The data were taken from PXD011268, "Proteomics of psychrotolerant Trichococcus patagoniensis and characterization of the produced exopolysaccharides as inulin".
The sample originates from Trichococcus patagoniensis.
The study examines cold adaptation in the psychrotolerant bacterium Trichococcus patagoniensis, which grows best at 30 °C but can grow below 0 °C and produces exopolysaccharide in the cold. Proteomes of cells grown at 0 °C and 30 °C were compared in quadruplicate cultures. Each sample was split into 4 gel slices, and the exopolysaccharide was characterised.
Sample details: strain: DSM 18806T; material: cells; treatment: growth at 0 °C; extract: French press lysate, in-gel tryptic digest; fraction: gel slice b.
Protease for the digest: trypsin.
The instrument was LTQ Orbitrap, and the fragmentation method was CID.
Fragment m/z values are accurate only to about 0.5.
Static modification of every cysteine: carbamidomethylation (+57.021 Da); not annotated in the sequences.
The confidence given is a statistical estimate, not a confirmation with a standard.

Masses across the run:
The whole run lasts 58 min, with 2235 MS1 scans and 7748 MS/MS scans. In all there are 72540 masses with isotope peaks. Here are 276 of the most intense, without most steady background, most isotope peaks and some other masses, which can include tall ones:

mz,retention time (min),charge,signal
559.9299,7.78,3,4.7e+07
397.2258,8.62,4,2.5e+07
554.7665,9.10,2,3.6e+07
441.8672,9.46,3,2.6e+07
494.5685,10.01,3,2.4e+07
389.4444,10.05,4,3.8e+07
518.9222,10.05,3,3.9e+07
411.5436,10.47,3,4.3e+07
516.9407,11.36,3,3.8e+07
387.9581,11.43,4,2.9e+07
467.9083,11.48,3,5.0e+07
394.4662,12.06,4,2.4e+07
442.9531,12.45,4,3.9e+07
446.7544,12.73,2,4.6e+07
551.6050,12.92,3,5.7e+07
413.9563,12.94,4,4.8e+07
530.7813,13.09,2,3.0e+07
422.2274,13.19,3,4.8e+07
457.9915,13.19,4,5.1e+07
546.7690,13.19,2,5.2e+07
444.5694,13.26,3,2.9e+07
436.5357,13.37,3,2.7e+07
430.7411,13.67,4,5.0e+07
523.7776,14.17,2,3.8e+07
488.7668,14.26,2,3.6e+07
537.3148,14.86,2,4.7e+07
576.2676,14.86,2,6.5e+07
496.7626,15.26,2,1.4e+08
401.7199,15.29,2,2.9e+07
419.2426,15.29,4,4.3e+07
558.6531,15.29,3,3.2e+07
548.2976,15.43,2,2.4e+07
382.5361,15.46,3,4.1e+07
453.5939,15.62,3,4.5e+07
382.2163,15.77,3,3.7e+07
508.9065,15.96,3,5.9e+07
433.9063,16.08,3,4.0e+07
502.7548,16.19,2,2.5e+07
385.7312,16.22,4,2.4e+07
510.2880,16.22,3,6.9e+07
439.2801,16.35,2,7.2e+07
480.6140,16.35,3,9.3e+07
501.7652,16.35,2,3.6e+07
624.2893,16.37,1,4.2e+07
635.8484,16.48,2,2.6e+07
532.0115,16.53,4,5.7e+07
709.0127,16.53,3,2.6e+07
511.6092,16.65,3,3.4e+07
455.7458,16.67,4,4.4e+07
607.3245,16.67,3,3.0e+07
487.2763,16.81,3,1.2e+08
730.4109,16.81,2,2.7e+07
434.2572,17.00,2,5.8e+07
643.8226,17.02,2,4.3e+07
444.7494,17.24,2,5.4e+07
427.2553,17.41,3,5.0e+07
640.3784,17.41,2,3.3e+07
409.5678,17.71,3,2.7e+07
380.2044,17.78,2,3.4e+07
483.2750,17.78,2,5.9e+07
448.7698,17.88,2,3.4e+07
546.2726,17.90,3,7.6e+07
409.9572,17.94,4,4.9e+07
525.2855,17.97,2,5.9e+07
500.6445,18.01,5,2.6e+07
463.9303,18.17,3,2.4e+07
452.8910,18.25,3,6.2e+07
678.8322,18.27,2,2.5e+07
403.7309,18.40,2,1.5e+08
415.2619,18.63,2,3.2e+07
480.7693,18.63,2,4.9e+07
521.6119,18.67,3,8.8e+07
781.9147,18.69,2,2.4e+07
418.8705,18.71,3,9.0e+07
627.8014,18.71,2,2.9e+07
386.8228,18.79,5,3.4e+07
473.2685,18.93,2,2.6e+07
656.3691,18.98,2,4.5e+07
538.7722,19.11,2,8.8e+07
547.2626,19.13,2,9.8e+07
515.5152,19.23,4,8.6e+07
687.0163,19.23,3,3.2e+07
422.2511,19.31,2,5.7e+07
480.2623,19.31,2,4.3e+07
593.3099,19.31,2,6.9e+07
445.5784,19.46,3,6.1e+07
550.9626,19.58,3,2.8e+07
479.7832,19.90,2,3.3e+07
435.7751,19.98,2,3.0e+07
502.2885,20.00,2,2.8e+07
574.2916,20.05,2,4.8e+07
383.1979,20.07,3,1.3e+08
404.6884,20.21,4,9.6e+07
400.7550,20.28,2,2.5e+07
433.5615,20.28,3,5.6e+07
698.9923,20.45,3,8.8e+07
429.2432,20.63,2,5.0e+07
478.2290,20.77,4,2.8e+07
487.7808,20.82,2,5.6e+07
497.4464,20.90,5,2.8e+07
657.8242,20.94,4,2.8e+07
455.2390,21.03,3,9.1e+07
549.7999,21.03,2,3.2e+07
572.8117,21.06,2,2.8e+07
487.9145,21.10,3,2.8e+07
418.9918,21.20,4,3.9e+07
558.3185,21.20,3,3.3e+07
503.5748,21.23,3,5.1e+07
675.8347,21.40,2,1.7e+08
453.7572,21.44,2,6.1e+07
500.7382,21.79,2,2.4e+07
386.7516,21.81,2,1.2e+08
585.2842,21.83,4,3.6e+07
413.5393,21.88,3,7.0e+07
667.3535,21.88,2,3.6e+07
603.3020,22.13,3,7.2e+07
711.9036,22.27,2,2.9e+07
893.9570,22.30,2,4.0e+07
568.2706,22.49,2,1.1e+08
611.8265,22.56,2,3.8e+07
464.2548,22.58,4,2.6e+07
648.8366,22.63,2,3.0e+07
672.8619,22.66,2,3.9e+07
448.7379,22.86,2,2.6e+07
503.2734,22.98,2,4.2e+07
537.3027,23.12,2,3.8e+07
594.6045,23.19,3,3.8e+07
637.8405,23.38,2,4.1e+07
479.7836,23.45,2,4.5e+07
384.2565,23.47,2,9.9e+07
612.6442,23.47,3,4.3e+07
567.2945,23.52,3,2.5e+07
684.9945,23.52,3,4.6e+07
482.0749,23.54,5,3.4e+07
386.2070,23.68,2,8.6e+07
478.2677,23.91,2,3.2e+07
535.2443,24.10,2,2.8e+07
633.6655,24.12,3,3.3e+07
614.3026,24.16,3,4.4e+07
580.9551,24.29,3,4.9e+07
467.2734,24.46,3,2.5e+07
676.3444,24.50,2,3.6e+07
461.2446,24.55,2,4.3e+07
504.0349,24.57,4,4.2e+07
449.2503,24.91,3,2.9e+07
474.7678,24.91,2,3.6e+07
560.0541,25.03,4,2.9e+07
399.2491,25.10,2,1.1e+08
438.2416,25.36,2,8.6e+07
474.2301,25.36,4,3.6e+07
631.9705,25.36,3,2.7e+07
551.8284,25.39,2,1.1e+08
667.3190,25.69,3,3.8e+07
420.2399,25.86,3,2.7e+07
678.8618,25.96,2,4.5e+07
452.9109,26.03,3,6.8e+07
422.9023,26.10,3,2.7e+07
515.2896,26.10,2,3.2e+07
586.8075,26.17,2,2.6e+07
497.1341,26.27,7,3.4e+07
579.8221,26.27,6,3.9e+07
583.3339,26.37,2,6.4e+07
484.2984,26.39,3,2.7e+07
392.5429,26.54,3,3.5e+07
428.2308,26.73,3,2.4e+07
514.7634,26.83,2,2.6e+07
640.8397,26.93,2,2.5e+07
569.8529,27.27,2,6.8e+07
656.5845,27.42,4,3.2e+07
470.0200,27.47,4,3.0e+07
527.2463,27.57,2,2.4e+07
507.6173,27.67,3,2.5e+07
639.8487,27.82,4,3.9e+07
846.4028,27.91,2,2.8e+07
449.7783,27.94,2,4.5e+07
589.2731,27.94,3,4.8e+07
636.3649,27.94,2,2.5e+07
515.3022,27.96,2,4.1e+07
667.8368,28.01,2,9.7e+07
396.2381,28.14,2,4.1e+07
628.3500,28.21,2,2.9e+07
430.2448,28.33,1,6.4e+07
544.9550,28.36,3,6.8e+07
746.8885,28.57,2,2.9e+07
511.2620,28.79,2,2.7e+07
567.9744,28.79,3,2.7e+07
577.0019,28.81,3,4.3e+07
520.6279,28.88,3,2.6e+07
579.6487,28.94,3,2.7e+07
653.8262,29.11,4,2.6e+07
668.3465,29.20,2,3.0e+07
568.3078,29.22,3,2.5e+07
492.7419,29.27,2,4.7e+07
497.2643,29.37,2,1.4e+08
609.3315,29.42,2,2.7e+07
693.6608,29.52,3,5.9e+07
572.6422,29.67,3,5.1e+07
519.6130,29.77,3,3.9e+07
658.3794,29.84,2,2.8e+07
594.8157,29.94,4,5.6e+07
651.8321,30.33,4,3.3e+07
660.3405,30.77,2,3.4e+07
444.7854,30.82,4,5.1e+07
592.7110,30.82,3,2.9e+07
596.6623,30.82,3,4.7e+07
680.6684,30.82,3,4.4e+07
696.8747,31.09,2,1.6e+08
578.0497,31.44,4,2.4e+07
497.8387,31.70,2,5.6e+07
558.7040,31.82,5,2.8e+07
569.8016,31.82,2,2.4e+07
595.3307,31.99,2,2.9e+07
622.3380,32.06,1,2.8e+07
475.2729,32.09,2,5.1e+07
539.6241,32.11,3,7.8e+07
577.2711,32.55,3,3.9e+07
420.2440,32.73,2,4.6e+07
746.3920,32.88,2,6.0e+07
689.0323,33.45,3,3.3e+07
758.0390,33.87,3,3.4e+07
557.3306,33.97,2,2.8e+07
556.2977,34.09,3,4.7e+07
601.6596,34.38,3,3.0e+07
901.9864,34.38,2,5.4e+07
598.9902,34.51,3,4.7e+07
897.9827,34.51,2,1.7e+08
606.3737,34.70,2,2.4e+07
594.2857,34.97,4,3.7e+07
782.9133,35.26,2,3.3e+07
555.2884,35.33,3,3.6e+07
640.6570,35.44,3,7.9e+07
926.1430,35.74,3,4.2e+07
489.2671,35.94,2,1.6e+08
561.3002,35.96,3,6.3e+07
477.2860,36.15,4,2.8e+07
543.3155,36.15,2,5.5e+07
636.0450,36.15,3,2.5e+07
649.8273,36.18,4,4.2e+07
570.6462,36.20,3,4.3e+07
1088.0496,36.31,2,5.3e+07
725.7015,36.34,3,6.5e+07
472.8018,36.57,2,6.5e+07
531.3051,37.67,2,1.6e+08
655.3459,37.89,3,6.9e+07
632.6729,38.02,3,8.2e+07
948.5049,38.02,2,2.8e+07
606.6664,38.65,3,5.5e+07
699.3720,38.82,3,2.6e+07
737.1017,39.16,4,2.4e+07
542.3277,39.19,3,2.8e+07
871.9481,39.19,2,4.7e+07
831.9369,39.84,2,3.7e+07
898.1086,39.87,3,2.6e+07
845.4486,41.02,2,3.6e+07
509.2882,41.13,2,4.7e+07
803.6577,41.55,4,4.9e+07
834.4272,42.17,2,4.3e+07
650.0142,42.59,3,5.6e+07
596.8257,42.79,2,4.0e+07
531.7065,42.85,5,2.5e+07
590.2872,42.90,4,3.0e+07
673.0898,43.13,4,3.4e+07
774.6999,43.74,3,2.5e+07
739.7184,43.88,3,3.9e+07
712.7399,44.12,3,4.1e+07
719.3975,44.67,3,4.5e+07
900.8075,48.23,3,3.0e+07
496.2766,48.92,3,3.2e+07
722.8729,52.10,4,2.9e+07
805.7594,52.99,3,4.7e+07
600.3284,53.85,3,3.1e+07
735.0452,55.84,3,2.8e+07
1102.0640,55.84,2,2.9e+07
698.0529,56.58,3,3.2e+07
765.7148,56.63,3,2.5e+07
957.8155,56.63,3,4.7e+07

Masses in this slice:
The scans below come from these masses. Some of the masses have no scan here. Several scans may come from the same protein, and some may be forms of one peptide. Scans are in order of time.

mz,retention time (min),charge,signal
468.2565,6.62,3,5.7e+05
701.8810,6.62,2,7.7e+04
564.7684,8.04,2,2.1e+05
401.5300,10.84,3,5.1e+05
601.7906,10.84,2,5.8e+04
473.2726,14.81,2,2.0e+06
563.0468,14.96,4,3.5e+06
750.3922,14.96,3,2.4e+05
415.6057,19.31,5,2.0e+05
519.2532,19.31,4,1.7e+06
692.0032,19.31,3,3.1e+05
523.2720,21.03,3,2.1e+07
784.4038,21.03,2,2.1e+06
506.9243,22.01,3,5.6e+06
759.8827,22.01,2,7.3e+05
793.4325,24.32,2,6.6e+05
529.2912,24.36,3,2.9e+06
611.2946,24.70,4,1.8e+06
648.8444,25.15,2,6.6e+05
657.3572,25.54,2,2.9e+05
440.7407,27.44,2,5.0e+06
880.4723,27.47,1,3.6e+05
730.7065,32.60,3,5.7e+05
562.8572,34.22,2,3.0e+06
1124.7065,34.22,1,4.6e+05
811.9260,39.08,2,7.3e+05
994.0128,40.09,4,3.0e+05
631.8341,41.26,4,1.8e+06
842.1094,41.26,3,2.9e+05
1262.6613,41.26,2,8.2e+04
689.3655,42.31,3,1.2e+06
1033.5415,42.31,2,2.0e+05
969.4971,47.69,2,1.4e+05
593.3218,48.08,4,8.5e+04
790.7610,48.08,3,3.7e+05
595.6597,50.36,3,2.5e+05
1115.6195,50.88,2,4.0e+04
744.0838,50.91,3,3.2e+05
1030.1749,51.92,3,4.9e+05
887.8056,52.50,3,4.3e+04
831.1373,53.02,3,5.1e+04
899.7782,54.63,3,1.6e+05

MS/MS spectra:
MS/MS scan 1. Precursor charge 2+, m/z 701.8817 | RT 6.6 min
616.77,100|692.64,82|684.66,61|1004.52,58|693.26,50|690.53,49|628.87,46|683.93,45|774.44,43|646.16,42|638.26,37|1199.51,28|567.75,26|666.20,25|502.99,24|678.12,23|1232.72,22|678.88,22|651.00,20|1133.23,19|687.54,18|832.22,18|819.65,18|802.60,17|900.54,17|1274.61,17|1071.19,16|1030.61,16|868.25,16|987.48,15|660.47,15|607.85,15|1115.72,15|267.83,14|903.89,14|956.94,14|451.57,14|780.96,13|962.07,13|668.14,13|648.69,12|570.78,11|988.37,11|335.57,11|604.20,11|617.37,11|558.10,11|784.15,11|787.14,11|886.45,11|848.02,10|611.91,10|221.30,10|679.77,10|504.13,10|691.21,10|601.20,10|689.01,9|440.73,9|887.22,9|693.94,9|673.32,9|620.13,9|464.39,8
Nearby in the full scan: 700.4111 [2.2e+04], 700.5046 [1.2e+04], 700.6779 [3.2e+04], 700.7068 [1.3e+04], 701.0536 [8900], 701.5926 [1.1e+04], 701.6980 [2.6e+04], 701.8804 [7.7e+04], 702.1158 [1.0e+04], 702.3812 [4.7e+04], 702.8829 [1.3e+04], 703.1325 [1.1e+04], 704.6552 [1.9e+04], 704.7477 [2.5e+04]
Fragment ions:
* 646.16 = y6
* 774.44 = y7 +K
* 1004.52 = y9 +TE
* 1232.72 = y11 +VE
* 616.77 = y11++
* 886.45 = b8
* 1199.51 = b11 +ANK
* 628.87 = b12++ +G
* 987.48 = y9-NH3
* 868.25 = b8-H2O
* 692.64 = precursor-H2O++
* 988.37 = y9-NH3 M+1
Sequences that fit: {"AVVETEKEANKGK": "almost certain"}
From: SSU ribosomal protein S1P (C8U37_10772, A0A2T5ILJ9)

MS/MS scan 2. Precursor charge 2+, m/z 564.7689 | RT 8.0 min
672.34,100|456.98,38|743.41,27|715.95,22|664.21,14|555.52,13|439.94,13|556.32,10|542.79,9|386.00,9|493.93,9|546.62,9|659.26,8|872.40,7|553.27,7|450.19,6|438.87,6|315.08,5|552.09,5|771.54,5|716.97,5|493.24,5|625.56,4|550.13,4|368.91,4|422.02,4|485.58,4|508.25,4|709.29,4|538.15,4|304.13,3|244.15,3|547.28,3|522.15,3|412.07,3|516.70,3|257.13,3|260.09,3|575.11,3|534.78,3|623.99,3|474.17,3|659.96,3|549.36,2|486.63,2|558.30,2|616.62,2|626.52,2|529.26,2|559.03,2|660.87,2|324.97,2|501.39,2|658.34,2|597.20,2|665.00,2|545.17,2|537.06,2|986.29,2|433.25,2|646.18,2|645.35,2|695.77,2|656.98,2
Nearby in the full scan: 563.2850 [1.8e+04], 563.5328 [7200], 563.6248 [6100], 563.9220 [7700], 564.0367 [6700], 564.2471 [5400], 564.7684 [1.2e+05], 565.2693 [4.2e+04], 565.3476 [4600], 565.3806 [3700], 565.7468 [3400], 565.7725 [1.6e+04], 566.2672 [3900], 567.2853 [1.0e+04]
Fragment ions:
* 304.13 = y2 +ER
* 433.25 = y3 +E
* 672.34 = y6 +PAA
* 743.41 = y7 +A
* 872.40 = y8 +E
* 493.93 = y9++ +N
* 257.13 = b3 +AAN
* 386.00 = b4 +E
* 456.98 = b5 +A
* 558.30 = y5-NH3
* 555.52 = precursor-H2O++
Sequences that fit: {"AANEAPAAEER": "almost certain"}
From: SSU ribosomal protein S1P (C8U37_10772, A0A2T5ILJ9)

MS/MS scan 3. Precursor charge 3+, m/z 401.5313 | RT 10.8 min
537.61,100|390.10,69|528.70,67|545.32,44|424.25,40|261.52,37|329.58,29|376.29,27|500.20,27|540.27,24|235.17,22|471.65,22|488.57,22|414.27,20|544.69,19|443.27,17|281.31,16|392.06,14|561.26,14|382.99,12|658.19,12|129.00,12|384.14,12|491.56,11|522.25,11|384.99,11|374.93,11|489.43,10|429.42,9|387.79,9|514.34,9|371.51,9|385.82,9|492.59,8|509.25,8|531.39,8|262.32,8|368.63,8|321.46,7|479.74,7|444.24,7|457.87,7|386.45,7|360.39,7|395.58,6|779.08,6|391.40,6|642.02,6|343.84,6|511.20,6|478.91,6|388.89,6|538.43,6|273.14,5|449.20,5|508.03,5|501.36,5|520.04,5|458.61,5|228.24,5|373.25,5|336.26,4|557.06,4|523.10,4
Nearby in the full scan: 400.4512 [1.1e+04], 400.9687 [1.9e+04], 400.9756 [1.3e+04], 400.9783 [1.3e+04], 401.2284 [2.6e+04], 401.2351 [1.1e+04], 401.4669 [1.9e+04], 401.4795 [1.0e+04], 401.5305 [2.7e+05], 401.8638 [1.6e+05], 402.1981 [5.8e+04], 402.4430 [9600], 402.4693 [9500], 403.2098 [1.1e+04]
Fragment ions:
* 424.25 = y4
* 561.26 = y5 +H
* 281.31 = y5++
* 329.58 = y6++ +P
* 488.57 = y9++ +GEM
* 228.24 = b2 +AR
* 414.27 = b4 +GE
* 545.32 = b5 +M
* 273.14 = b5++
* 390.10 = b7++ +PH
* 471.65 = b8++ +Y
* 500.20 = b9++ +G
* 528.70 = b10++ +G
Sequences that fit: {"ARGEMPHYGGK": "almost certain"}
From: Glutamate--tRNA ligase (gltX, A0A2T5IJI4)

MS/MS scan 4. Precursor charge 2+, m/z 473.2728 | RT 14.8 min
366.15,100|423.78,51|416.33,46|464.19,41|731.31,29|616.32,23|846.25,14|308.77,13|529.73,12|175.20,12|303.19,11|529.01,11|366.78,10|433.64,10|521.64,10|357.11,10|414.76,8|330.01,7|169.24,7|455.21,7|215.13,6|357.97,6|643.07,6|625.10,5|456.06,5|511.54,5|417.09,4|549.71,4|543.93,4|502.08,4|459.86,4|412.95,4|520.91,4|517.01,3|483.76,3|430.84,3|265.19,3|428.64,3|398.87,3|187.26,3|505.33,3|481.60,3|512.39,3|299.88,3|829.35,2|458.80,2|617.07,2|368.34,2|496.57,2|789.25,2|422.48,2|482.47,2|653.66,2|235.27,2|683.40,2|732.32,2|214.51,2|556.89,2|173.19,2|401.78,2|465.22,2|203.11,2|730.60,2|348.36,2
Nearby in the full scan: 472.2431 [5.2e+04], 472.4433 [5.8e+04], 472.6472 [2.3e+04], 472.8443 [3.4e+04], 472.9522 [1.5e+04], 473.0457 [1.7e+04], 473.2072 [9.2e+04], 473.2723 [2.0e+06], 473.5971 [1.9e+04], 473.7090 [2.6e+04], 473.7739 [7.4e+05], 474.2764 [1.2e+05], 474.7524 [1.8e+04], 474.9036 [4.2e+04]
Fragment ions:
* 175.20 = y1 +R
* 303.19 = y2 +K
* 416.33 = y3 +I
* 529.01 = y4 +I
* 616.32 = y5 +S
* 308.77 = y5++
* 731.31 = y6 +D
* 366.15 = y6++
* 846.25 = y7 +D
* 423.78 = y7++
* 215.13 = b2 +VD
* 330.01 = b3 +D
* 357.11 = y6-H2O++
* 829.35 = y7-NH3
* 414.76 = y7-H2O++
* 625.10 = b6-H2O
* 464.19 = precursor-H2O++
* 732.32 = y6 M+1
Sequences that fit: {"VDDSIIKR": "almost certain"}
From: Alkyl hydroperoxide reductase subunit F (C8U37_1082, A0A2T5IKS9)

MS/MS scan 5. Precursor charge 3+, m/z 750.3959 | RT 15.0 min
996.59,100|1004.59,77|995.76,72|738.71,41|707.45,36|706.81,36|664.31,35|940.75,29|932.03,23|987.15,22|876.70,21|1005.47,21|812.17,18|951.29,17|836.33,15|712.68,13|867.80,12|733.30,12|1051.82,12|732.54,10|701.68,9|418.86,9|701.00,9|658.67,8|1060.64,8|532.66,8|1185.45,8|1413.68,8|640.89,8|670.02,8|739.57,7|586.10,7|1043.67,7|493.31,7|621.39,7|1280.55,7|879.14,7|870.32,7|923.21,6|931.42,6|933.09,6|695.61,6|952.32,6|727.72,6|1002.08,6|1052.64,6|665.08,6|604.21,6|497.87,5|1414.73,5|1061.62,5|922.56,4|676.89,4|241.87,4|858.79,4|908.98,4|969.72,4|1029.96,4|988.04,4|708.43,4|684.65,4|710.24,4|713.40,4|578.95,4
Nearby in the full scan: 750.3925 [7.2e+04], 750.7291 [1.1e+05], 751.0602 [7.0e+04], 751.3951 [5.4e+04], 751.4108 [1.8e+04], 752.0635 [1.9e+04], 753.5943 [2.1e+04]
Fragment ions:
* 493.31 = y5
* 621.39 = y6 +Q
* 836.33 = y8 +SK
* 418.86 = y8++
* 951.29 = y9 +D
* 532.66 = y10++ +L
* 1280.55 = y12 +SE
* 812.17 = y15++ +TKI
* 876.70 = y16++ +E
* 940.75 = y17++ +Q
* 1004.59 = y18++ +Q
* 712.68 = y19+++ +Q
* 969.72 = b8
* 1185.45 = b10 +SE
* 1413.68 = b12 +LD
* 707.45 = b12++
* 879.14 = b15++ +SKQ
* 922.56 = b16++ +S
* 1051.82 = b19++ +SAT
* 701.68 = b19+++
* 604.21 = y6-NH3
* 995.76 = y18-H2O++
* 867.80 = y16-H2O++ or y16-NH3++
* 952.32 = y9 M+1
* 1414.73 = b12 M+1
Sequences that fit: {"IQQQETKISELDSKQSSATK": "almost certain"}
From: Peptidoglycan hydrolase CwlO-like protein (C8U37_10364, A0A2T5IPG4)

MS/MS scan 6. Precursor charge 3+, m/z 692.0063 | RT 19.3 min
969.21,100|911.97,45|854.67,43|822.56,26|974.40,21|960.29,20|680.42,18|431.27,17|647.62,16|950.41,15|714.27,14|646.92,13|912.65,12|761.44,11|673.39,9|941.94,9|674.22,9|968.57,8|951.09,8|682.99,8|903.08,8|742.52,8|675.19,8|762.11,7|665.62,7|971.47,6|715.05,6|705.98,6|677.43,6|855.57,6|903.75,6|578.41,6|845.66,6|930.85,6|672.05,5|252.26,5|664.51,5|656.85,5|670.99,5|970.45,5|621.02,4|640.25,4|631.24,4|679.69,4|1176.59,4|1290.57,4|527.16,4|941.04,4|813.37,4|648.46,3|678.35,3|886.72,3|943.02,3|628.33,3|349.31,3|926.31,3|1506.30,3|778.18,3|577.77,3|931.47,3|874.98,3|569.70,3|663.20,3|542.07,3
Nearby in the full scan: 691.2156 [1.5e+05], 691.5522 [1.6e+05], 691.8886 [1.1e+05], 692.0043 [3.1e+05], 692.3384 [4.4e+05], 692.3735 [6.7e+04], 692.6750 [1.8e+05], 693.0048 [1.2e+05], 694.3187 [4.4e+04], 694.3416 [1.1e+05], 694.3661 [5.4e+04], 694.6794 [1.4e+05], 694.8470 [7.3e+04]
Fragment ions:
* 431.27 = y3 +QKR
* 762.11 = y6 +DTD
* 631.24 = y10++
* 761.44 = y12++ +FI
* 854.67 = y14++ +GE
* 911.97 = y15++ +D
* 969.21 = y16++ +N
* 926.31 = b8
* 656.85 = b11++ +RTE
* 714.27 = b12++ +D
* 822.56 = b14++ +TD
* 950.41 = b16++ +QK
* 974.40 = y8-H2O
* 682.99 = b6-NH3
* 960.29 = y16-H2O++ or y16-NH3++
Sequences that fit: {"HNDGEFIIRTEDTDQKR": "almost certain"}
From: Glutamate--tRNA ligase (gltX, A0A2T5IJI4)

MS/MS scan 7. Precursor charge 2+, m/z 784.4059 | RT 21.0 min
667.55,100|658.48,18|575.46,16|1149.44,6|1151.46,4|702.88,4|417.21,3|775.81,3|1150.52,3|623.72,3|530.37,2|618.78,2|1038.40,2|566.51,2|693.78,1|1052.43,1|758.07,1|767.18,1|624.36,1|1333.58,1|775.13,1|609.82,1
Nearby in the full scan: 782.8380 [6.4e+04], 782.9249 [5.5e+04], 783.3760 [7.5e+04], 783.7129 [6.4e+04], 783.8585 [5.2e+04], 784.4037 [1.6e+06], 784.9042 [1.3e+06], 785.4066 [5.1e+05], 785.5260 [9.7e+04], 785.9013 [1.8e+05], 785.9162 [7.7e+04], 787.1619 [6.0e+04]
Fragment ions:
* 417.21 = y4
* 530.37 = y5 +I
* 1149.44 = y11
* 575.46 = y11++
* 618.78 = y12++ +S
* 702.88 = y14++ +AP
* 1038.40 = b10
* 1151.46 = b11 +I
* 658.48 = y13-H2O++
* 667.55 = y13++ or y6
* 1150.52 = y11 M+1
Sequences that fit: {"YAPSPTGNLHIGNAR": "almost certain"}
From: Glutamate--tRNA ligase (gltX, A0A2T5IJI4)

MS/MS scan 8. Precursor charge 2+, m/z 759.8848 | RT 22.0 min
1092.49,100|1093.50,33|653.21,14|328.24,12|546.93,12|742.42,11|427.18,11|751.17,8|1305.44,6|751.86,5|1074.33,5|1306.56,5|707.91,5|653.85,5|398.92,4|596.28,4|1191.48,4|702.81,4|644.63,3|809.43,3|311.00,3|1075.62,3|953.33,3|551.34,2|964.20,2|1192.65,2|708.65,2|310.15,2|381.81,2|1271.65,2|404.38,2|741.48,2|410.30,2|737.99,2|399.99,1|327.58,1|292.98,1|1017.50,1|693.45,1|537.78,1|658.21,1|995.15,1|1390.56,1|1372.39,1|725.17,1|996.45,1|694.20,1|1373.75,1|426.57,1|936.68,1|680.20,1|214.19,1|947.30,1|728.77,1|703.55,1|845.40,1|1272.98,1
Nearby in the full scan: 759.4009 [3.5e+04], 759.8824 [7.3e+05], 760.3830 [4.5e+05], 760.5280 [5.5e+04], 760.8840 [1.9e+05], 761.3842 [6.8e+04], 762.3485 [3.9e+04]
Fragment ions:
* 551.34 = y4
* 809.43 = y6 +EE
* 1092.49 = y9 +PGE
* 546.93 = y9++
* 1191.48 = y10 +V
* 596.28 = y10++
* 1305.44 = y11 +N
* 653.21 = y11++
* 702.81 = y12++ +V
* 328.24 = b3 +NVN
* 427.18 = b4 +V
* 1074.33 = y9-H2O
* 1075.62 = y9-NH3
* 311.00 = b3-NH3
* 751.17 = precursor-H2O++
* 1093.50 = y9 M+1
* 1192.65 = y10 M+1
* 1306.56 = y11 M+1
Sequences that fit: {"NVNVPGEEEFRTK": "almost certain"}
From: Alkyl hydroperoxide reductase subunit F (C8U37_1082, A0A2T5IKS9)

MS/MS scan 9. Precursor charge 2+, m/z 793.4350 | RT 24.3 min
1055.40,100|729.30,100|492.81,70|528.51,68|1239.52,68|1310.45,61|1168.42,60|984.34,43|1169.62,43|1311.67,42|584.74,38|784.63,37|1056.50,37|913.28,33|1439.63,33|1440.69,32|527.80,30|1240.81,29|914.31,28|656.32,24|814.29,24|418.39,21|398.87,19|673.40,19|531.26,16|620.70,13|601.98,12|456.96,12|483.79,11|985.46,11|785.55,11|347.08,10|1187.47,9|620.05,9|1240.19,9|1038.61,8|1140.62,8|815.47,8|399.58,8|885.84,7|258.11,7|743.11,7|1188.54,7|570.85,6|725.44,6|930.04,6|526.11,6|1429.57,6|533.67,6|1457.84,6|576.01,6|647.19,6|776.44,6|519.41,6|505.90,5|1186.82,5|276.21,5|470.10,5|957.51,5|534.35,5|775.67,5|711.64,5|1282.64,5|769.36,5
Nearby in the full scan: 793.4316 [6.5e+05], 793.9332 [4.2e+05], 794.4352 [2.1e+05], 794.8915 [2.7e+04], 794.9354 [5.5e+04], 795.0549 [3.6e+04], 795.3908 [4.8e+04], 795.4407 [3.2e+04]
Fragment ions:
* 276.21 = y2 +EK
* 347.08 = y3 +A
* 418.39 = y4 +A
* 531.26 = y5 +L
* 601.98 = y6 +A
* 673.40 = y7 +A
* 1187.47 = y12
* 1429.57 = y14 +IE
* 656.32 = b5
* 743.11 = b6 +S
* 814.29 = b7 +A
* 913.28 = b8 +V
* 984.34 = b9 +A
* 492.81 = b9++
* 1055.40 = b10 +A
* 1168.42 = b11 +L
* 584.74 = b11++
* 1239.52 = b12 +A
* 1310.45 = b13 +A
* 1439.63 = b14 +E
* 258.11 = y2-H2O
* 483.79 = b9-H2O++
* 1140.62 = a11
* 1282.64 = a13
* 456.96 = y10-H2O++ or b8++
* 784.63 = precursor-H2O++
* 815.47 = b7 M+1
* 985.46 = b9 M+1
* 1056.50 = b10 M+1
* 1188.54 = y12 M+1
* 1440.69 = b14 M+1
Sequences that fit: {"RIEQESAVAALAAEK": "almost certain"}
From: Peptidoglycan hydrolase CwlO-like protein (C8U37_10364, A0A2T5IPG4)

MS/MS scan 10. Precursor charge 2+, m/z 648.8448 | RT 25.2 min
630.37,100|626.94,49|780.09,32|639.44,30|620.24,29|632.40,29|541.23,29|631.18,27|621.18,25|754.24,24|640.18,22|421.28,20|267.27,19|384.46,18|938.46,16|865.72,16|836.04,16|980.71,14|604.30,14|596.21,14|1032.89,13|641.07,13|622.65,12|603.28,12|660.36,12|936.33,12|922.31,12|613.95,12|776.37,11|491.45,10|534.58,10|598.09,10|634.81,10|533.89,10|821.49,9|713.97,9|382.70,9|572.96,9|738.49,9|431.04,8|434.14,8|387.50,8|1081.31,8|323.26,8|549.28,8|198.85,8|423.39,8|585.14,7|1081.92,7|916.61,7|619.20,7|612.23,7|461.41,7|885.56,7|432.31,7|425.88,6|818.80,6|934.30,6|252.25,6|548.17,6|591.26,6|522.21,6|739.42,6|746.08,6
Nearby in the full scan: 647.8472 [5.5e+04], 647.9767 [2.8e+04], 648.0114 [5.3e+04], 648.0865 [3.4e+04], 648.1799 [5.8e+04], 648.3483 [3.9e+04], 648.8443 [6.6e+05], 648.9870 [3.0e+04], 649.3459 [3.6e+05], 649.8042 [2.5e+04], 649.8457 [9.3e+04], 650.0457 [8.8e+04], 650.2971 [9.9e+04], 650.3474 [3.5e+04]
Fragment ions:
* 461.41 = y4
* 548.17 = y5 +S
* 432.31 = y8++ +TTL
* 541.23 = y10++ +FA
* 434.14 = b4
* 916.61 = y9-H2O
* 619.20 = b6-NH3
* 640.18 = precursor-H2O++
Sequences that fit: {"NTFATTLSTNVK": "highly likely"}
From: Oligopeptidase F (C8U37_10175, A0A2T5IR12)

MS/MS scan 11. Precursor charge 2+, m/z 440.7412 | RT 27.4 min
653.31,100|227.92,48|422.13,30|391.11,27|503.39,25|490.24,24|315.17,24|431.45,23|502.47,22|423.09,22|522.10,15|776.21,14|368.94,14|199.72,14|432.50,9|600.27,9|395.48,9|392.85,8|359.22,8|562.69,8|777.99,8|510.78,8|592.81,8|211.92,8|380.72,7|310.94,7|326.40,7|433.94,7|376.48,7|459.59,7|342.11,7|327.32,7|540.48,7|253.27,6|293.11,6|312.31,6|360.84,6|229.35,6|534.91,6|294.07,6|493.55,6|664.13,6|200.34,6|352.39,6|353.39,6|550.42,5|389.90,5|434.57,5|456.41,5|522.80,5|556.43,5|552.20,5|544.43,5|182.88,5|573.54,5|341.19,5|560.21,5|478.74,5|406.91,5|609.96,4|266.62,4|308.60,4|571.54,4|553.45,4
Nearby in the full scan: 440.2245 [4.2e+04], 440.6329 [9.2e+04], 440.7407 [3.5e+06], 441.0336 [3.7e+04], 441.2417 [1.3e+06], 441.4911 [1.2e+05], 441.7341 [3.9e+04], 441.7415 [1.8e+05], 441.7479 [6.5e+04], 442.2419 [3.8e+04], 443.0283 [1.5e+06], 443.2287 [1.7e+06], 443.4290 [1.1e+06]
Fragment ions:
* 359.22 = y3 +AIR
* 490.24 = y4 +M
* 653.31 = y5 +Y
* 227.92 = b2 +NL
* 391.11 = b3 +Y
* 522.10 = b4 +M
* 341.19 = y3-H2O
* 342.11 = y3-NH3
* 431.45 = precursor-H2O++
Sequences that fit: {"NLYMAIR": "highly likely"}
From: Glutamate--tRNA ligase (gltX, A0A2T5IJI4)

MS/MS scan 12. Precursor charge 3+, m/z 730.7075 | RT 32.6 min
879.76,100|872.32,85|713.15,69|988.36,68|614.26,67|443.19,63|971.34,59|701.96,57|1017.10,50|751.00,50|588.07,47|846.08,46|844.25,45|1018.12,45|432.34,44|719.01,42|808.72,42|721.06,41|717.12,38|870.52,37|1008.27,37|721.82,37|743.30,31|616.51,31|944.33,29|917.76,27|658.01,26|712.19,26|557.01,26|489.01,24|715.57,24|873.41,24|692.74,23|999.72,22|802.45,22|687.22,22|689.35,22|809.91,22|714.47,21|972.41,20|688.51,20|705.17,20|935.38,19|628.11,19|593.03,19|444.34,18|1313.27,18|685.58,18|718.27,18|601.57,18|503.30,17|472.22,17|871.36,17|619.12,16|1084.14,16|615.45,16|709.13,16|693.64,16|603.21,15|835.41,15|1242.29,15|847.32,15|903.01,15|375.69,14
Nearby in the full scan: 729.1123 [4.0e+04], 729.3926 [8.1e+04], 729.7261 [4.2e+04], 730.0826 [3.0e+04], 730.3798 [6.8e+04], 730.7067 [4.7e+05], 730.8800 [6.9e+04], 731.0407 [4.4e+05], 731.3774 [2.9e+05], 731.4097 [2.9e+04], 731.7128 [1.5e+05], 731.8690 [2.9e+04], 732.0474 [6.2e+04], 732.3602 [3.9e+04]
Fragment ions:
* 432.34 = y3 +EQR
* 503.30 = y4 +A
* 689.35 = y6 +DA
* 603.21 = b6
* 717.12 = b7 +N
* 701.96 = b14++
* 808.72 = b16++ +VD
* 844.25 = b17++ +A
* 879.76 = b18++ +A
* 1008.27 = b20++ +EQ
* 692.74 = b14-H2O++
* 835.41 = b17-H2O++
* 601.57 = y11++ or b12++
* 935.38 = b19-H2O++ or y18-H2O++
* 944.33 = b19++ or y18++
* 988.36 = y9 or b10
* 718.27 = b7 M+1
Sequences that fit: {"QSSATKNLSAITAEVDAAEQR": "almost certain"}
From: Peptidoglycan hydrolase CwlO-like protein (C8U37_10364, A0A2T5IPG4)

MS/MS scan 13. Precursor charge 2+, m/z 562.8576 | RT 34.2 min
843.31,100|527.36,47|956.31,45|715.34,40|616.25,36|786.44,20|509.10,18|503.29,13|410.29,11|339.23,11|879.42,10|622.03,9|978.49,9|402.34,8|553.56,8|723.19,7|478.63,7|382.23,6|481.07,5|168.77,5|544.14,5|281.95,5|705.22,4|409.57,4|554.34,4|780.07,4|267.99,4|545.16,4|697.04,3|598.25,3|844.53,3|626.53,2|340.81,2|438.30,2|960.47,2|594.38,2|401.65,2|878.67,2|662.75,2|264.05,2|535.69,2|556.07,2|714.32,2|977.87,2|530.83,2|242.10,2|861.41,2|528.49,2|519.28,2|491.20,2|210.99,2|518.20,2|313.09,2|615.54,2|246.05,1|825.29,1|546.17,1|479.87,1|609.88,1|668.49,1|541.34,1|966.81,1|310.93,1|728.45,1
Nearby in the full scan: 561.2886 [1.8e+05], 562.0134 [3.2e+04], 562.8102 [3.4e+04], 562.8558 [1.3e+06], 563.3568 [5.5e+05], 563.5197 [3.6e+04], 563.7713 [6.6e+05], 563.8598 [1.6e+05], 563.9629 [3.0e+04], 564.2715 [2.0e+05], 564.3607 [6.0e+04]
Fragment ions:
* 402.34 = y4
* 503.29 = y5 +T
* 616.25 = y6 +L
* 715.34 = y7 +V
* 786.44 = y8 +A
* 843.31 = y9 +G
* 956.31 = y10 +I
* 478.63 = y10++
* 527.36 = y11++ +P
* 168.77 = b2 +AP
* 281.95 = b3 +I
* 339.23 = b4 +G
* 410.29 = b5 +A
* 509.10 = b6 +V
* 622.03 = b7 +L
* 723.19 = b8 +T
* 879.42 = b10 +GV
* 978.49 = b11 +V
* 598.25 = y6-H2O
* 264.05 = b3-H2O
* 705.22 = b8-H2O
* 960.47 = b11-H2O
* 382.23 = a5
* 553.56 = precursor-H2O++
Sequences that fit: {"APIGAVLTGVVK": "almost certain"}
From: SSU ribosomal protein S1P (C8U37_10772, A0A2T5ILJ9)

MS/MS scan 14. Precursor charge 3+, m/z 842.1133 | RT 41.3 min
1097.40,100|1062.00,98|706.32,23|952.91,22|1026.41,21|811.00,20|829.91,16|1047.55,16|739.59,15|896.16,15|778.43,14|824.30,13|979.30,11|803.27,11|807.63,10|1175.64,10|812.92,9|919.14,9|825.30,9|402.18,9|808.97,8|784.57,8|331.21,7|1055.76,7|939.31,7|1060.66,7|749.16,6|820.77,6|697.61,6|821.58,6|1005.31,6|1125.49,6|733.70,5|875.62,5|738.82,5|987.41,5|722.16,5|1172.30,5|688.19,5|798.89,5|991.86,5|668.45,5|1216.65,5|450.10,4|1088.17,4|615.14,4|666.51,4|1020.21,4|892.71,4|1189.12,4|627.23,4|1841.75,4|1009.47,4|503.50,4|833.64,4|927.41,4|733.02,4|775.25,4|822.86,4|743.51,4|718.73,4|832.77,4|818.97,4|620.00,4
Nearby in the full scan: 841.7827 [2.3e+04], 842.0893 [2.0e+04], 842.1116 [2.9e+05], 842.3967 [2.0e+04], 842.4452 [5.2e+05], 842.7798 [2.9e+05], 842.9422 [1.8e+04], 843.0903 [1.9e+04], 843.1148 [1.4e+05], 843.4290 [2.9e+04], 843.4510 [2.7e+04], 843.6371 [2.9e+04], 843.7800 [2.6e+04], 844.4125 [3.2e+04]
Fragment ions:
* 331.21 = y3 +PSK
* 402.18 = y4 +A
* 1047.55 = y11
* 739.59 = b13++
* 803.27 = b15++ +GA
* 896.16 = b17++ +GE
* 952.91 = b18++ +I
* 1026.41 = b19++ +F
* 1062.00 = b20++ +A
* 1097.40 = b21++ +A
* 822.86 = b16-H2O++
Sequences that fit: {"EHVLSAREEELLAGAGEIFAAPSK": "highly likely"}
From: Oligopeptidase F (C8U37_10175, A0A2T5IR12)

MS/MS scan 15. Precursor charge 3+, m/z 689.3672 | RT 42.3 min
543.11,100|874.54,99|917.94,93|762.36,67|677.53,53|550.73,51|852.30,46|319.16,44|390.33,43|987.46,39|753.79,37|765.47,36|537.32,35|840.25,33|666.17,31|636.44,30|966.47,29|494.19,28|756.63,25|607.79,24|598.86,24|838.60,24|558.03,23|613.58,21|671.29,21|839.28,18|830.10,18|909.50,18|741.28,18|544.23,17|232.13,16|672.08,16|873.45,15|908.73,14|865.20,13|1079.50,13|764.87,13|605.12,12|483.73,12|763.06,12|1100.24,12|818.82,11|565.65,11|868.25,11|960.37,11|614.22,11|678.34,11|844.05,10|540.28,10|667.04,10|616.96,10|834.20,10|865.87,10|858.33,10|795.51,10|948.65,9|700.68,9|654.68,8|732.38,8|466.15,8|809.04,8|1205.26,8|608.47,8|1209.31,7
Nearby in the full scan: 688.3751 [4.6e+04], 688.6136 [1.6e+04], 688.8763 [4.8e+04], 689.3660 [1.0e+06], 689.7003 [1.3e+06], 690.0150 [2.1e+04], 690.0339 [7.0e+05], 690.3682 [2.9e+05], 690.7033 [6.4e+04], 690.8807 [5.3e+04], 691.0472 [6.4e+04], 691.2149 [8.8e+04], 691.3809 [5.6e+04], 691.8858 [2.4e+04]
Fragment ions:
* 232.13 = y2 +GR
* 319.16 = y3 +S
* 390.33 = y4 +A
* 537.32 = y5 +F
* 666.17 = y6 +E
* 795.51 = y7 +E
* 852.30 = y8 +G
* 966.47 = y9 +N
* 483.73 = y9++
* 1079.50 = y10 +L
* 540.28 = y10++
* 613.58 = y11++ +F
* 762.36 = y14++ +PTV
* 543.11 = b5
* 741.28 = b7 +PT
* 840.25 = b8 +V
* 987.46 = b9 +F
* 494.19 = b9++
* 550.73 = b10++ +L
* 607.79 = b11++ +N
* 636.44 = b12++ +G
* 700.68 = b13++ +E
* 765.47 = b14++ +E
* 874.54 = b16++ +FA
* 917.94 = b17++ +S
* 834.20 = y8-H2O
* 1209.31 = y11-NH3
* 598.86 = b11-H2O++
* 544.23 = b5 M+1
* 667.04 = y6 M+1
Sequences that fit: {"KIMAVPTVFLNGEEFASGR": "almost certain"}
From: Alkyl hydroperoxide reductase subunit F (C8U37_1082, A0A2T5IKS9)

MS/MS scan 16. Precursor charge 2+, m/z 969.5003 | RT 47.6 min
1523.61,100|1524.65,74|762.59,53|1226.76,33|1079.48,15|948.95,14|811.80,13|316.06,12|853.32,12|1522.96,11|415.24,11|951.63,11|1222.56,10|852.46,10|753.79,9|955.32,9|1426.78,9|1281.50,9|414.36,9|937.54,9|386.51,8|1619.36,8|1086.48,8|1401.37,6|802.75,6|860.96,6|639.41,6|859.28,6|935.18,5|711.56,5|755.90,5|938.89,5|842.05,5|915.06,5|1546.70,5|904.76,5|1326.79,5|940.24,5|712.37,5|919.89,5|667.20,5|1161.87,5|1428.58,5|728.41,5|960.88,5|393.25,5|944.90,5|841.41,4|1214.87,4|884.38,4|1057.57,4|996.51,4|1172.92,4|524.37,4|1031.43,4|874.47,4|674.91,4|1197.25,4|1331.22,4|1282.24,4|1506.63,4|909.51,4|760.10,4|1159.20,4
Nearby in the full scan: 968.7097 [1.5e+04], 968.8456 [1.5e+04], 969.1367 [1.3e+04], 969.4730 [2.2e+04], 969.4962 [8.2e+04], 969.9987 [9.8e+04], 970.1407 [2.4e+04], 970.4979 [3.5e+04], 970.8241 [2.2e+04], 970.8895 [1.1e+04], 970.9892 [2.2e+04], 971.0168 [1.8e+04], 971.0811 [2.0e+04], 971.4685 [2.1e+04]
Relative to scan 15, this peptide measures about 128.09 Da lighter. The peaks in common include scan 15's y8, y10 and y14++. Moved by the same mass: scan 15's b5 to 415.24 (b4 here), b9 to 859.28 (b8 here).
Fragment ions:
* 852.46 = y8
* 1079.48 = y10 +LN
* 1226.76 = y11 +F
* 1426.78 = y13 +TV
* 1523.61 = y14 +P
* 762.59 = y14++
* 811.80 = y15++ +V
* 316.06 = b3 +IMA
* 415.24 = b4 +V
* 859.28 = b8
* 1086.48 = b10 +LN
* 1506.63 = y14-NH3
* 841.41 = b8-H2O
* 1524.65 = y14 M+1
Sequences that fit: {"IMAVPTVFLNGEEFASGR": "highly likely"}
From: Alkyl hydroperoxide reductase subunit F (C8U37_1082, A0A2T5IKS9)

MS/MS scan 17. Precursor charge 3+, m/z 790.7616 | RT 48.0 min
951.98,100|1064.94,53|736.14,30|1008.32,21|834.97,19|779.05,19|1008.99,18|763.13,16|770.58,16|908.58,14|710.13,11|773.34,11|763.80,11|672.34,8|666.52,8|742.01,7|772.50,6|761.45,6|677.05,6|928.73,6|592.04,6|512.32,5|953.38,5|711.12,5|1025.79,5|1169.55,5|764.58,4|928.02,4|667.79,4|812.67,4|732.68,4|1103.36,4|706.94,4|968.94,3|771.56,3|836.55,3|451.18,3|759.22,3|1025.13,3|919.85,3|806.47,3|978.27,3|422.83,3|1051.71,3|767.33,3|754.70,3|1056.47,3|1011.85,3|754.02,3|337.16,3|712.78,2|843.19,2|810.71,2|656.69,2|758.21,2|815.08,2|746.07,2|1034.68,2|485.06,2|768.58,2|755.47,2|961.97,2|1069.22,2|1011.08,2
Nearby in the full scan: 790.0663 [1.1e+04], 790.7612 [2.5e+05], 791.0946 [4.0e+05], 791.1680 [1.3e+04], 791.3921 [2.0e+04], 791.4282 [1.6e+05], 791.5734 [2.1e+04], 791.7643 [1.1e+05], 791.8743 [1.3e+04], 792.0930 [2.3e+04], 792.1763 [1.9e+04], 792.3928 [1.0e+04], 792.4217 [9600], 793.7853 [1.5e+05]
Fragment ions:
* 666.52 = y5
* 1169.55 = y10
* 706.94 = y13++ +TAA
* 806.47 = y16++ +AGA
* 834.97 = y17++ +G
* 908.58 = y18++ +M[Oxidation]
* 951.98 = y19++ +S
* 1008.32 = y20++ +I
* 1064.94 = y21++ +I
* 1034.68 = b21++
* 736.14 = b22-H2O+++
Sequences that fit: {"QIIISM[Oxidation]GAGATAALGAFDHLIRQ": "almost certain"}
From: Alkyl hydroperoxide reductase subunit F (C8U37_1082, A0A2T5IKS9)

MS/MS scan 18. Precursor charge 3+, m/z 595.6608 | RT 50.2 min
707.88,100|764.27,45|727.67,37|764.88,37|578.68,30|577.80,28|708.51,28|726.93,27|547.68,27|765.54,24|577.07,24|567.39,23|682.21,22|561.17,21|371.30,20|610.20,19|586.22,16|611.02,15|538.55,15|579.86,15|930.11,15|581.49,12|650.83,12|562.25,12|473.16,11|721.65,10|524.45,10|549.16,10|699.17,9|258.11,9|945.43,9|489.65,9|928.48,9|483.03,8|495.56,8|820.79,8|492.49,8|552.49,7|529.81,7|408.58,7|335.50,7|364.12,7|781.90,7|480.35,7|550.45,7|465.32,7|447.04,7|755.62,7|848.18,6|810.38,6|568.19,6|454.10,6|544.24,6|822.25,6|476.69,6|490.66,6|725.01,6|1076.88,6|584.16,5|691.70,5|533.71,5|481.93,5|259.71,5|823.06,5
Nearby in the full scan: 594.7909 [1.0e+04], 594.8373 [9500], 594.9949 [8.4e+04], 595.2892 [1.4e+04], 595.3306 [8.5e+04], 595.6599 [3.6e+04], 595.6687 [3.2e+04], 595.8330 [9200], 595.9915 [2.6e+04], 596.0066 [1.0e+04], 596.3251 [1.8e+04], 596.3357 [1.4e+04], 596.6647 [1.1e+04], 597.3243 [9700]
Fragment ions:
* 610.20 = y5
* 945.43 = y8 +HVV
* 473.16 = y8++
* 650.83 = y11++ +EIL
* 707.88 = y12++ +N
* 764.27 = y13++ +L
* 820.79 = y14++ +L
* 547.68 = y14+++
* 258.11 = b3 +SGL
* 371.30 = b4 +L
* 727.67 = b7 +NEI
* 489.65 = b9++ +LH
* 928.48 = y8-NH3
* 480.35 = b9-H2O++
* 586.22 = y10++ or a6
Sequences that fit: {"SGLLNEILHVVNTM[Oxidation]TK": "almost certain"}
From: GTP diphosphokinase (C8U37_10946, A0A2T5IKE5)

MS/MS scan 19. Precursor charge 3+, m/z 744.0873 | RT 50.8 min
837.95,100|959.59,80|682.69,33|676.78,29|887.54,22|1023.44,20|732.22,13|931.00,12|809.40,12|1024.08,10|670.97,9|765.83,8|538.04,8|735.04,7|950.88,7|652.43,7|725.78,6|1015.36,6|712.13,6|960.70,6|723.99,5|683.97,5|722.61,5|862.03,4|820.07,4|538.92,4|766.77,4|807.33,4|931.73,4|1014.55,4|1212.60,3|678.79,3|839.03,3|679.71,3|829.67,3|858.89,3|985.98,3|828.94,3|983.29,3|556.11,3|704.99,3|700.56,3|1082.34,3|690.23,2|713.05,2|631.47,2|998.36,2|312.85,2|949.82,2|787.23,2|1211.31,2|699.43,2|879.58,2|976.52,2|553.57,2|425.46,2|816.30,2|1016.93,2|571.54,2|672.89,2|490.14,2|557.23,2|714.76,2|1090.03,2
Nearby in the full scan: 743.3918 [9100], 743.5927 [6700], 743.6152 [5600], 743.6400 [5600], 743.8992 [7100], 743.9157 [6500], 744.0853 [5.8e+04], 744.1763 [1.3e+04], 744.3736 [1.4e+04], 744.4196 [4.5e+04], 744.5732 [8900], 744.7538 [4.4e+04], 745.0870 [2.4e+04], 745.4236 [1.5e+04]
Fragment ions:
* 809.40 = y15++
* 837.95 = y16++ +G
* 887.54 = y17++ +V
* 931.00 = y18++ +S
* 959.59 = y19++ +G
* 1023.44 = y20++ +Q
* 682.69 = y20+++
* 700.56 = b8
* 985.98 = b20++
* 676.78 = y20-H2O+++
Sequences that fit: {"ALQGSVGSSSQSLLKGIEEVLK": "almost certain"}
From: Oligopeptidase F (C8U37_10175, A0A2T5IR12)

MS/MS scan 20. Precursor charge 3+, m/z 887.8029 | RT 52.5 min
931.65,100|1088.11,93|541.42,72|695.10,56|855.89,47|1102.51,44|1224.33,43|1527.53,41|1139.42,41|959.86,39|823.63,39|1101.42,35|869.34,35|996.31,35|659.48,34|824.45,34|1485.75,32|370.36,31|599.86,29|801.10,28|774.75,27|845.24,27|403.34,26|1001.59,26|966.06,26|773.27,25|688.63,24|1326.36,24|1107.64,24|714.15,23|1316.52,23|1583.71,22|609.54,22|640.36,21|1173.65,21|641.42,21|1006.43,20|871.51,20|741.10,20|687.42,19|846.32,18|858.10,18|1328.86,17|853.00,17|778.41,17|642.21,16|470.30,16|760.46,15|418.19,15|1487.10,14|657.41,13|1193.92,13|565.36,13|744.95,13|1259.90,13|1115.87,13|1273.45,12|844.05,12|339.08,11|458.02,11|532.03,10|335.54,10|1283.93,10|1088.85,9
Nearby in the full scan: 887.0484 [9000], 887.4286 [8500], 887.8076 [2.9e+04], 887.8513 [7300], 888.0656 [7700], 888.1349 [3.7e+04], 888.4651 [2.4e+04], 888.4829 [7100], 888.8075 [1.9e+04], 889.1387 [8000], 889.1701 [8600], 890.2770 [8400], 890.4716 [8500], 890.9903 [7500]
Fragment ions: -
Sequences that fit: no reliable match

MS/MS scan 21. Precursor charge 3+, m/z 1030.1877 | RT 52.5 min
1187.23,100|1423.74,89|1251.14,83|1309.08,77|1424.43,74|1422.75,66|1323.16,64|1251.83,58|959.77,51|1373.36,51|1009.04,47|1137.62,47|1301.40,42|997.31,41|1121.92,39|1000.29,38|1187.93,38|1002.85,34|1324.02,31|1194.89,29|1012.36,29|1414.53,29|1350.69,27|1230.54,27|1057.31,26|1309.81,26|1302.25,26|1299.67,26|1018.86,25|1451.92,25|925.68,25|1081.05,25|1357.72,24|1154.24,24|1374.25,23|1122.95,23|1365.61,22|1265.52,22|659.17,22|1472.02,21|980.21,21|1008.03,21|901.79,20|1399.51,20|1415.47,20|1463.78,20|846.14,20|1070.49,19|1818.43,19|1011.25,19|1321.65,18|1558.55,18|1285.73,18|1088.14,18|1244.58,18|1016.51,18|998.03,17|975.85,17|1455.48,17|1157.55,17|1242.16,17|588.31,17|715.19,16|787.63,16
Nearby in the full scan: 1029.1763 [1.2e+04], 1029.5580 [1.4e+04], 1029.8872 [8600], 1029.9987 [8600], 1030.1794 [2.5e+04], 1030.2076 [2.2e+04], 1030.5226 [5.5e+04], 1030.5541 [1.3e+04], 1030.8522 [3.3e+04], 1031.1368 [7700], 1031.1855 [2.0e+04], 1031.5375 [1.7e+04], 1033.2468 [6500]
Fragment ions:
* 659.17 = y6
* 787.63 = y7 +K
* 1157.55 = y10 +EQL
* 959.77 = y17++
* 1016.51 = y18++ +I
* 1081.05 = y19++ +E
* 1137.62 = y20++ +N
* 1251.14 = y22++ +NL
* 1309.08 = y23++ +D
* 1373.36 = y24++ +E
* 1423.74 = y25++ +T
* 588.31 = b5
* 1285.73 = b11
* 1558.55 = b14 +AMA
* 1244.58 = b22++
* 1301.40 = b23++ +D
* 1472.02 = b26++ +LQV
* 1242.16 = y22-H2O++
* 1299.67 = y23-H2O++
Sequences that fit: {"NKTEDNLNEINAMAMELEQLKGDLQVK": "almost certain"}
From: Peptidoglycan hydrolase CwlO-like protein (C8U37_10364, A0A2T5IPG4)

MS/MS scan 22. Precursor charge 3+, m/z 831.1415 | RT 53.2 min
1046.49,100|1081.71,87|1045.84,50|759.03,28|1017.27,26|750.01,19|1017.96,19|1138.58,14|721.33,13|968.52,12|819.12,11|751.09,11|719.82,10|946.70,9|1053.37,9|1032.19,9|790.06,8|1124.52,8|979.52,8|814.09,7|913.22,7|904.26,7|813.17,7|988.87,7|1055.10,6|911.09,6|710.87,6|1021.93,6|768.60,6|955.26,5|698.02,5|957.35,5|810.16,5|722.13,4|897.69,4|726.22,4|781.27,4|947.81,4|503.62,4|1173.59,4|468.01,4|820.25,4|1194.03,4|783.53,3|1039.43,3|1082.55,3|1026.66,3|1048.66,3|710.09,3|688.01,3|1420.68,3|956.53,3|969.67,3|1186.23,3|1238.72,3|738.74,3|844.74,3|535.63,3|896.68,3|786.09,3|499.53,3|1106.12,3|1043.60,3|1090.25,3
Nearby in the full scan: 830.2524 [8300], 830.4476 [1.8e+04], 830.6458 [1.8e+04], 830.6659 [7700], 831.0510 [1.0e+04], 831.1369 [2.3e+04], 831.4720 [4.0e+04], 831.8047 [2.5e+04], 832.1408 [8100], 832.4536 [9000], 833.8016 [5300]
Fragment ions:
* 956.53 = y10
* 1053.37 = y11 +P
* 783.53 = y16++
* 819.12 = y17++ +A
* 1017.96 = y20++ +PWN
* 1046.49 = y21++ +G
* 1081.71 = y22++ +A
* 1138.58 = y23++ +L
* 1039.43 = b10
* 719.82 = b14++
* 1045.84 = b21++
Sequences that fit: {"DTLAGPWNAIAEKAPIGAVLTGVVK": "almost certain"}
From: SSU ribosomal protein S1P (C8U37_10772, A0A2T5ILJ9)

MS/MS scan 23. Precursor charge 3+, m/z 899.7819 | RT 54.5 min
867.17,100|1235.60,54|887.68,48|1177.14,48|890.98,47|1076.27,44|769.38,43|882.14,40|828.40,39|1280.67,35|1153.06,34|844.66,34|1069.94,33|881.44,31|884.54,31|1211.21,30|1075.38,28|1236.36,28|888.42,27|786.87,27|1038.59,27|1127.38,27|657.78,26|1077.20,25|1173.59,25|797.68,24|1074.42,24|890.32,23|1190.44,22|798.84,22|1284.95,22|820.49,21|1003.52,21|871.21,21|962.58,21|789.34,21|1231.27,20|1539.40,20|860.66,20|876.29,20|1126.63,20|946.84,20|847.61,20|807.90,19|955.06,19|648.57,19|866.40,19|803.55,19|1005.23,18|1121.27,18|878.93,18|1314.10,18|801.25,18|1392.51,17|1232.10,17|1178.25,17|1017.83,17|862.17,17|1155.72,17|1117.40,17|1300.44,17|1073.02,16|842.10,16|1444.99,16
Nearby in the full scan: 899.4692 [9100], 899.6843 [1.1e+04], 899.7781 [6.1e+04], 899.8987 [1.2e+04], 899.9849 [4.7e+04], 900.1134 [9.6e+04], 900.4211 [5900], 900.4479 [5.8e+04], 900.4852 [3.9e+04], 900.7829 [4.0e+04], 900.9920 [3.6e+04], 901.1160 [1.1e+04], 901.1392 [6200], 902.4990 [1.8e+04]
Fragment ions: -
Sequences that fit: not identified

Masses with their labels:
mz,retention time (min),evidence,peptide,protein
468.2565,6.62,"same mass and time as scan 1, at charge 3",AVVETEKEANKGK,SSU ribosomal protein S1P (A0A2T5ILJ9)
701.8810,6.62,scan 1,AVVETEKEANKGK,SSU ribosomal protein S1P (A0A2T5ILJ9)
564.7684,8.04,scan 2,AANEAPAAEER,SSU ribosomal protein S1P (A0A2T5ILJ9)
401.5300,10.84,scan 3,ARGEMPHYGGK,gltX
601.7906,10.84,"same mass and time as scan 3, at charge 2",ARGEMPHYGGK,gltX
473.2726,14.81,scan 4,VDDSIIKR,Alkyl hydroperoxide reductase subunit F (A0A2T5IKS9)
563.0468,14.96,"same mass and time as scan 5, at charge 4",IQQQETKISELDSKQSSATK,Peptidoglycan hydrolase CwlO-like protein (A0A2T5IPG4)
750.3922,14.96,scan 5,IQQQETKISELDSKQSSATK,Peptidoglycan hydrolase CwlO-like protein (A0A2T5IPG4)
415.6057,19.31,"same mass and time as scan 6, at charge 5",HNDGEFIIRTEDTDQKR,gltX
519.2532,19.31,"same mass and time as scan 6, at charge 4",HNDGEFIIRTEDTDQKR,gltX
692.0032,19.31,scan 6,HNDGEFIIRTEDTDQKR,gltX
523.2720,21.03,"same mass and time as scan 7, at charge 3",YAPSPTGNLHIGNAR,gltX
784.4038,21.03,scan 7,YAPSPTGNLHIGNAR,gltX
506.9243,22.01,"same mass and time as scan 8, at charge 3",NVNVPGEEEFRTK,Alkyl hydroperoxide reductase subunit F (A0A2T5IKS9)
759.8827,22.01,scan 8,NVNVPGEEEFRTK,Alkyl hydroperoxide reductase subunit F (A0A2T5IKS9)
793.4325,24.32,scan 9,RIEQESAVAALAAEK,Peptidoglycan hydrolase CwlO-like protein (A0A2T5IPG4)
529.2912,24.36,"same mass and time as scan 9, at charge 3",RIEQESAVAALAAEK,Peptidoglycan hydrolase CwlO-like protein (A0A2T5IPG4)
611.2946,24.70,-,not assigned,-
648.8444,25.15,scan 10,NTFATTLSTNVK,Oligopeptidase F (A0A2T5IR12)
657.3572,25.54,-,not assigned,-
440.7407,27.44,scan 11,NLYMAIR,gltX
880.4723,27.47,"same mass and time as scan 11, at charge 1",NLYMAIR,gltX
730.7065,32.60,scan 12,QSSATKNLSAITAEVDAAEQR,Peptidoglycan hydrolase CwlO-like protein (A0A2T5IPG4)
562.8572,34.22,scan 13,APIGAVLTGVVK,SSU ribosomal protein S1P (A0A2T5ILJ9)
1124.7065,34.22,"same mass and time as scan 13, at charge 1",APIGAVLTGVVK,SSU ribosomal protein S1P (A0A2T5ILJ9)
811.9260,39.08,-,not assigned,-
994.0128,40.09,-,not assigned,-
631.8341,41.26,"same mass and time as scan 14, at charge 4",EHVLSAREEELLAGAGEIFAAPSK,Oligopeptidase F (A0A2T5IR12)
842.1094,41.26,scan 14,EHVLSAREEELLAGAGEIFAAPSK,Oligopeptidase F (A0A2T5IR12)
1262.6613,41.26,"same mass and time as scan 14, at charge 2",EHVLSAREEELLAGAGEIFAAPSK,Oligopeptidase F (A0A2T5IR12)
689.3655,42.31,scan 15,KIMAVPTVFLNGEEFASGR,Alkyl hydroperoxide reductase subunit F (A0A2T5IKS9)
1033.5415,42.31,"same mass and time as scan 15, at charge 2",KIMAVPTVFLNGEEFASGR,Alkyl hydroperoxide reductase subunit F (A0A2T5IKS9)
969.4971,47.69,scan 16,IMAVPTVFLNGEEFASGR,Alkyl hydroperoxide reductase subunit F (A0A2T5IKS9)
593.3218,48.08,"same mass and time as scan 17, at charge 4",QIIISM[Oxidation]GAGATAALGAFDHLIRQ,Alkyl hydroperoxide reductase subunit F (A0A2T5IKS9)
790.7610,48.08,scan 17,QIIISM[Oxidation]GAGATAALGAFDHLIRQ,Alkyl hydroperoxide reductase subunit F (A0A2T5IKS9)
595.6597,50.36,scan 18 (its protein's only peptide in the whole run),SGLLNEILHVVNTM[Oxidation]TK,GTP diphosphokinase (A0A2T5IKE5) (rests on one peptide)
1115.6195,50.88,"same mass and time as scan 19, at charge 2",ALQGSVGSSSQSLLKGIEEVLK,Oligopeptidase F (A0A2T5IR12)
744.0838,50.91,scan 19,ALQGSVGSSSQSLLKGIEEVLK,Oligopeptidase F (A0A2T5IR12)
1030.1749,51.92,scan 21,NKTEDNLNEINAMAMELEQLKGDLQVK,Peptidoglycan hydrolase CwlO-like protein (A0A2T5IPG4)
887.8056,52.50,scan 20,not assigned,-
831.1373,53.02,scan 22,DTLAGPWNAIAEKAPIGAVLTGVVK,SSU ribosomal protein S1P (A0A2T5ILJ9)
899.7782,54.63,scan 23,not assigned,-

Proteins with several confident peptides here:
- Scans 1, 2, 13 and 22: 4 peptides of SSU ribosomal protein S1P (C8U37_10772, A0A2T5ILJ9). These scans cover residues 191-203, 280-304 and 371-381 of its 420 residues.
- Scans 3, 6, 7 and 11: 4 peptides of Glutamate--tRNA ligase (gltX, A0A2T5IJI4). These scans cover residues 9-23, 34-50, 124-134 and 448-454 of its 489 residues.
- Scans 4, 8, 15, 16 and 17: 5 peptides of Alkyl hydroperoxide reductase subunit F (C8U37_1082, A0A2T5IKS9). These scans cover residues 103-110, 166-184, 320-332 and 488-510 of its 510 residues.
- Scans 5, 9, 12 and 21: 4 peptides of Peptidoglycan hydrolase CwlO-like protein (C8U37_10364, A0A2T5IPG4). These scans cover residues 34-68 and 166-207 of its 440 residues.
- Scans 10, 14 and 19: 3 peptides of Oligopeptidase F (C8U37_10175, A0A2T5IR12). These scans cover residues 47-68, 151-174 and 232-243 of its 605 residues.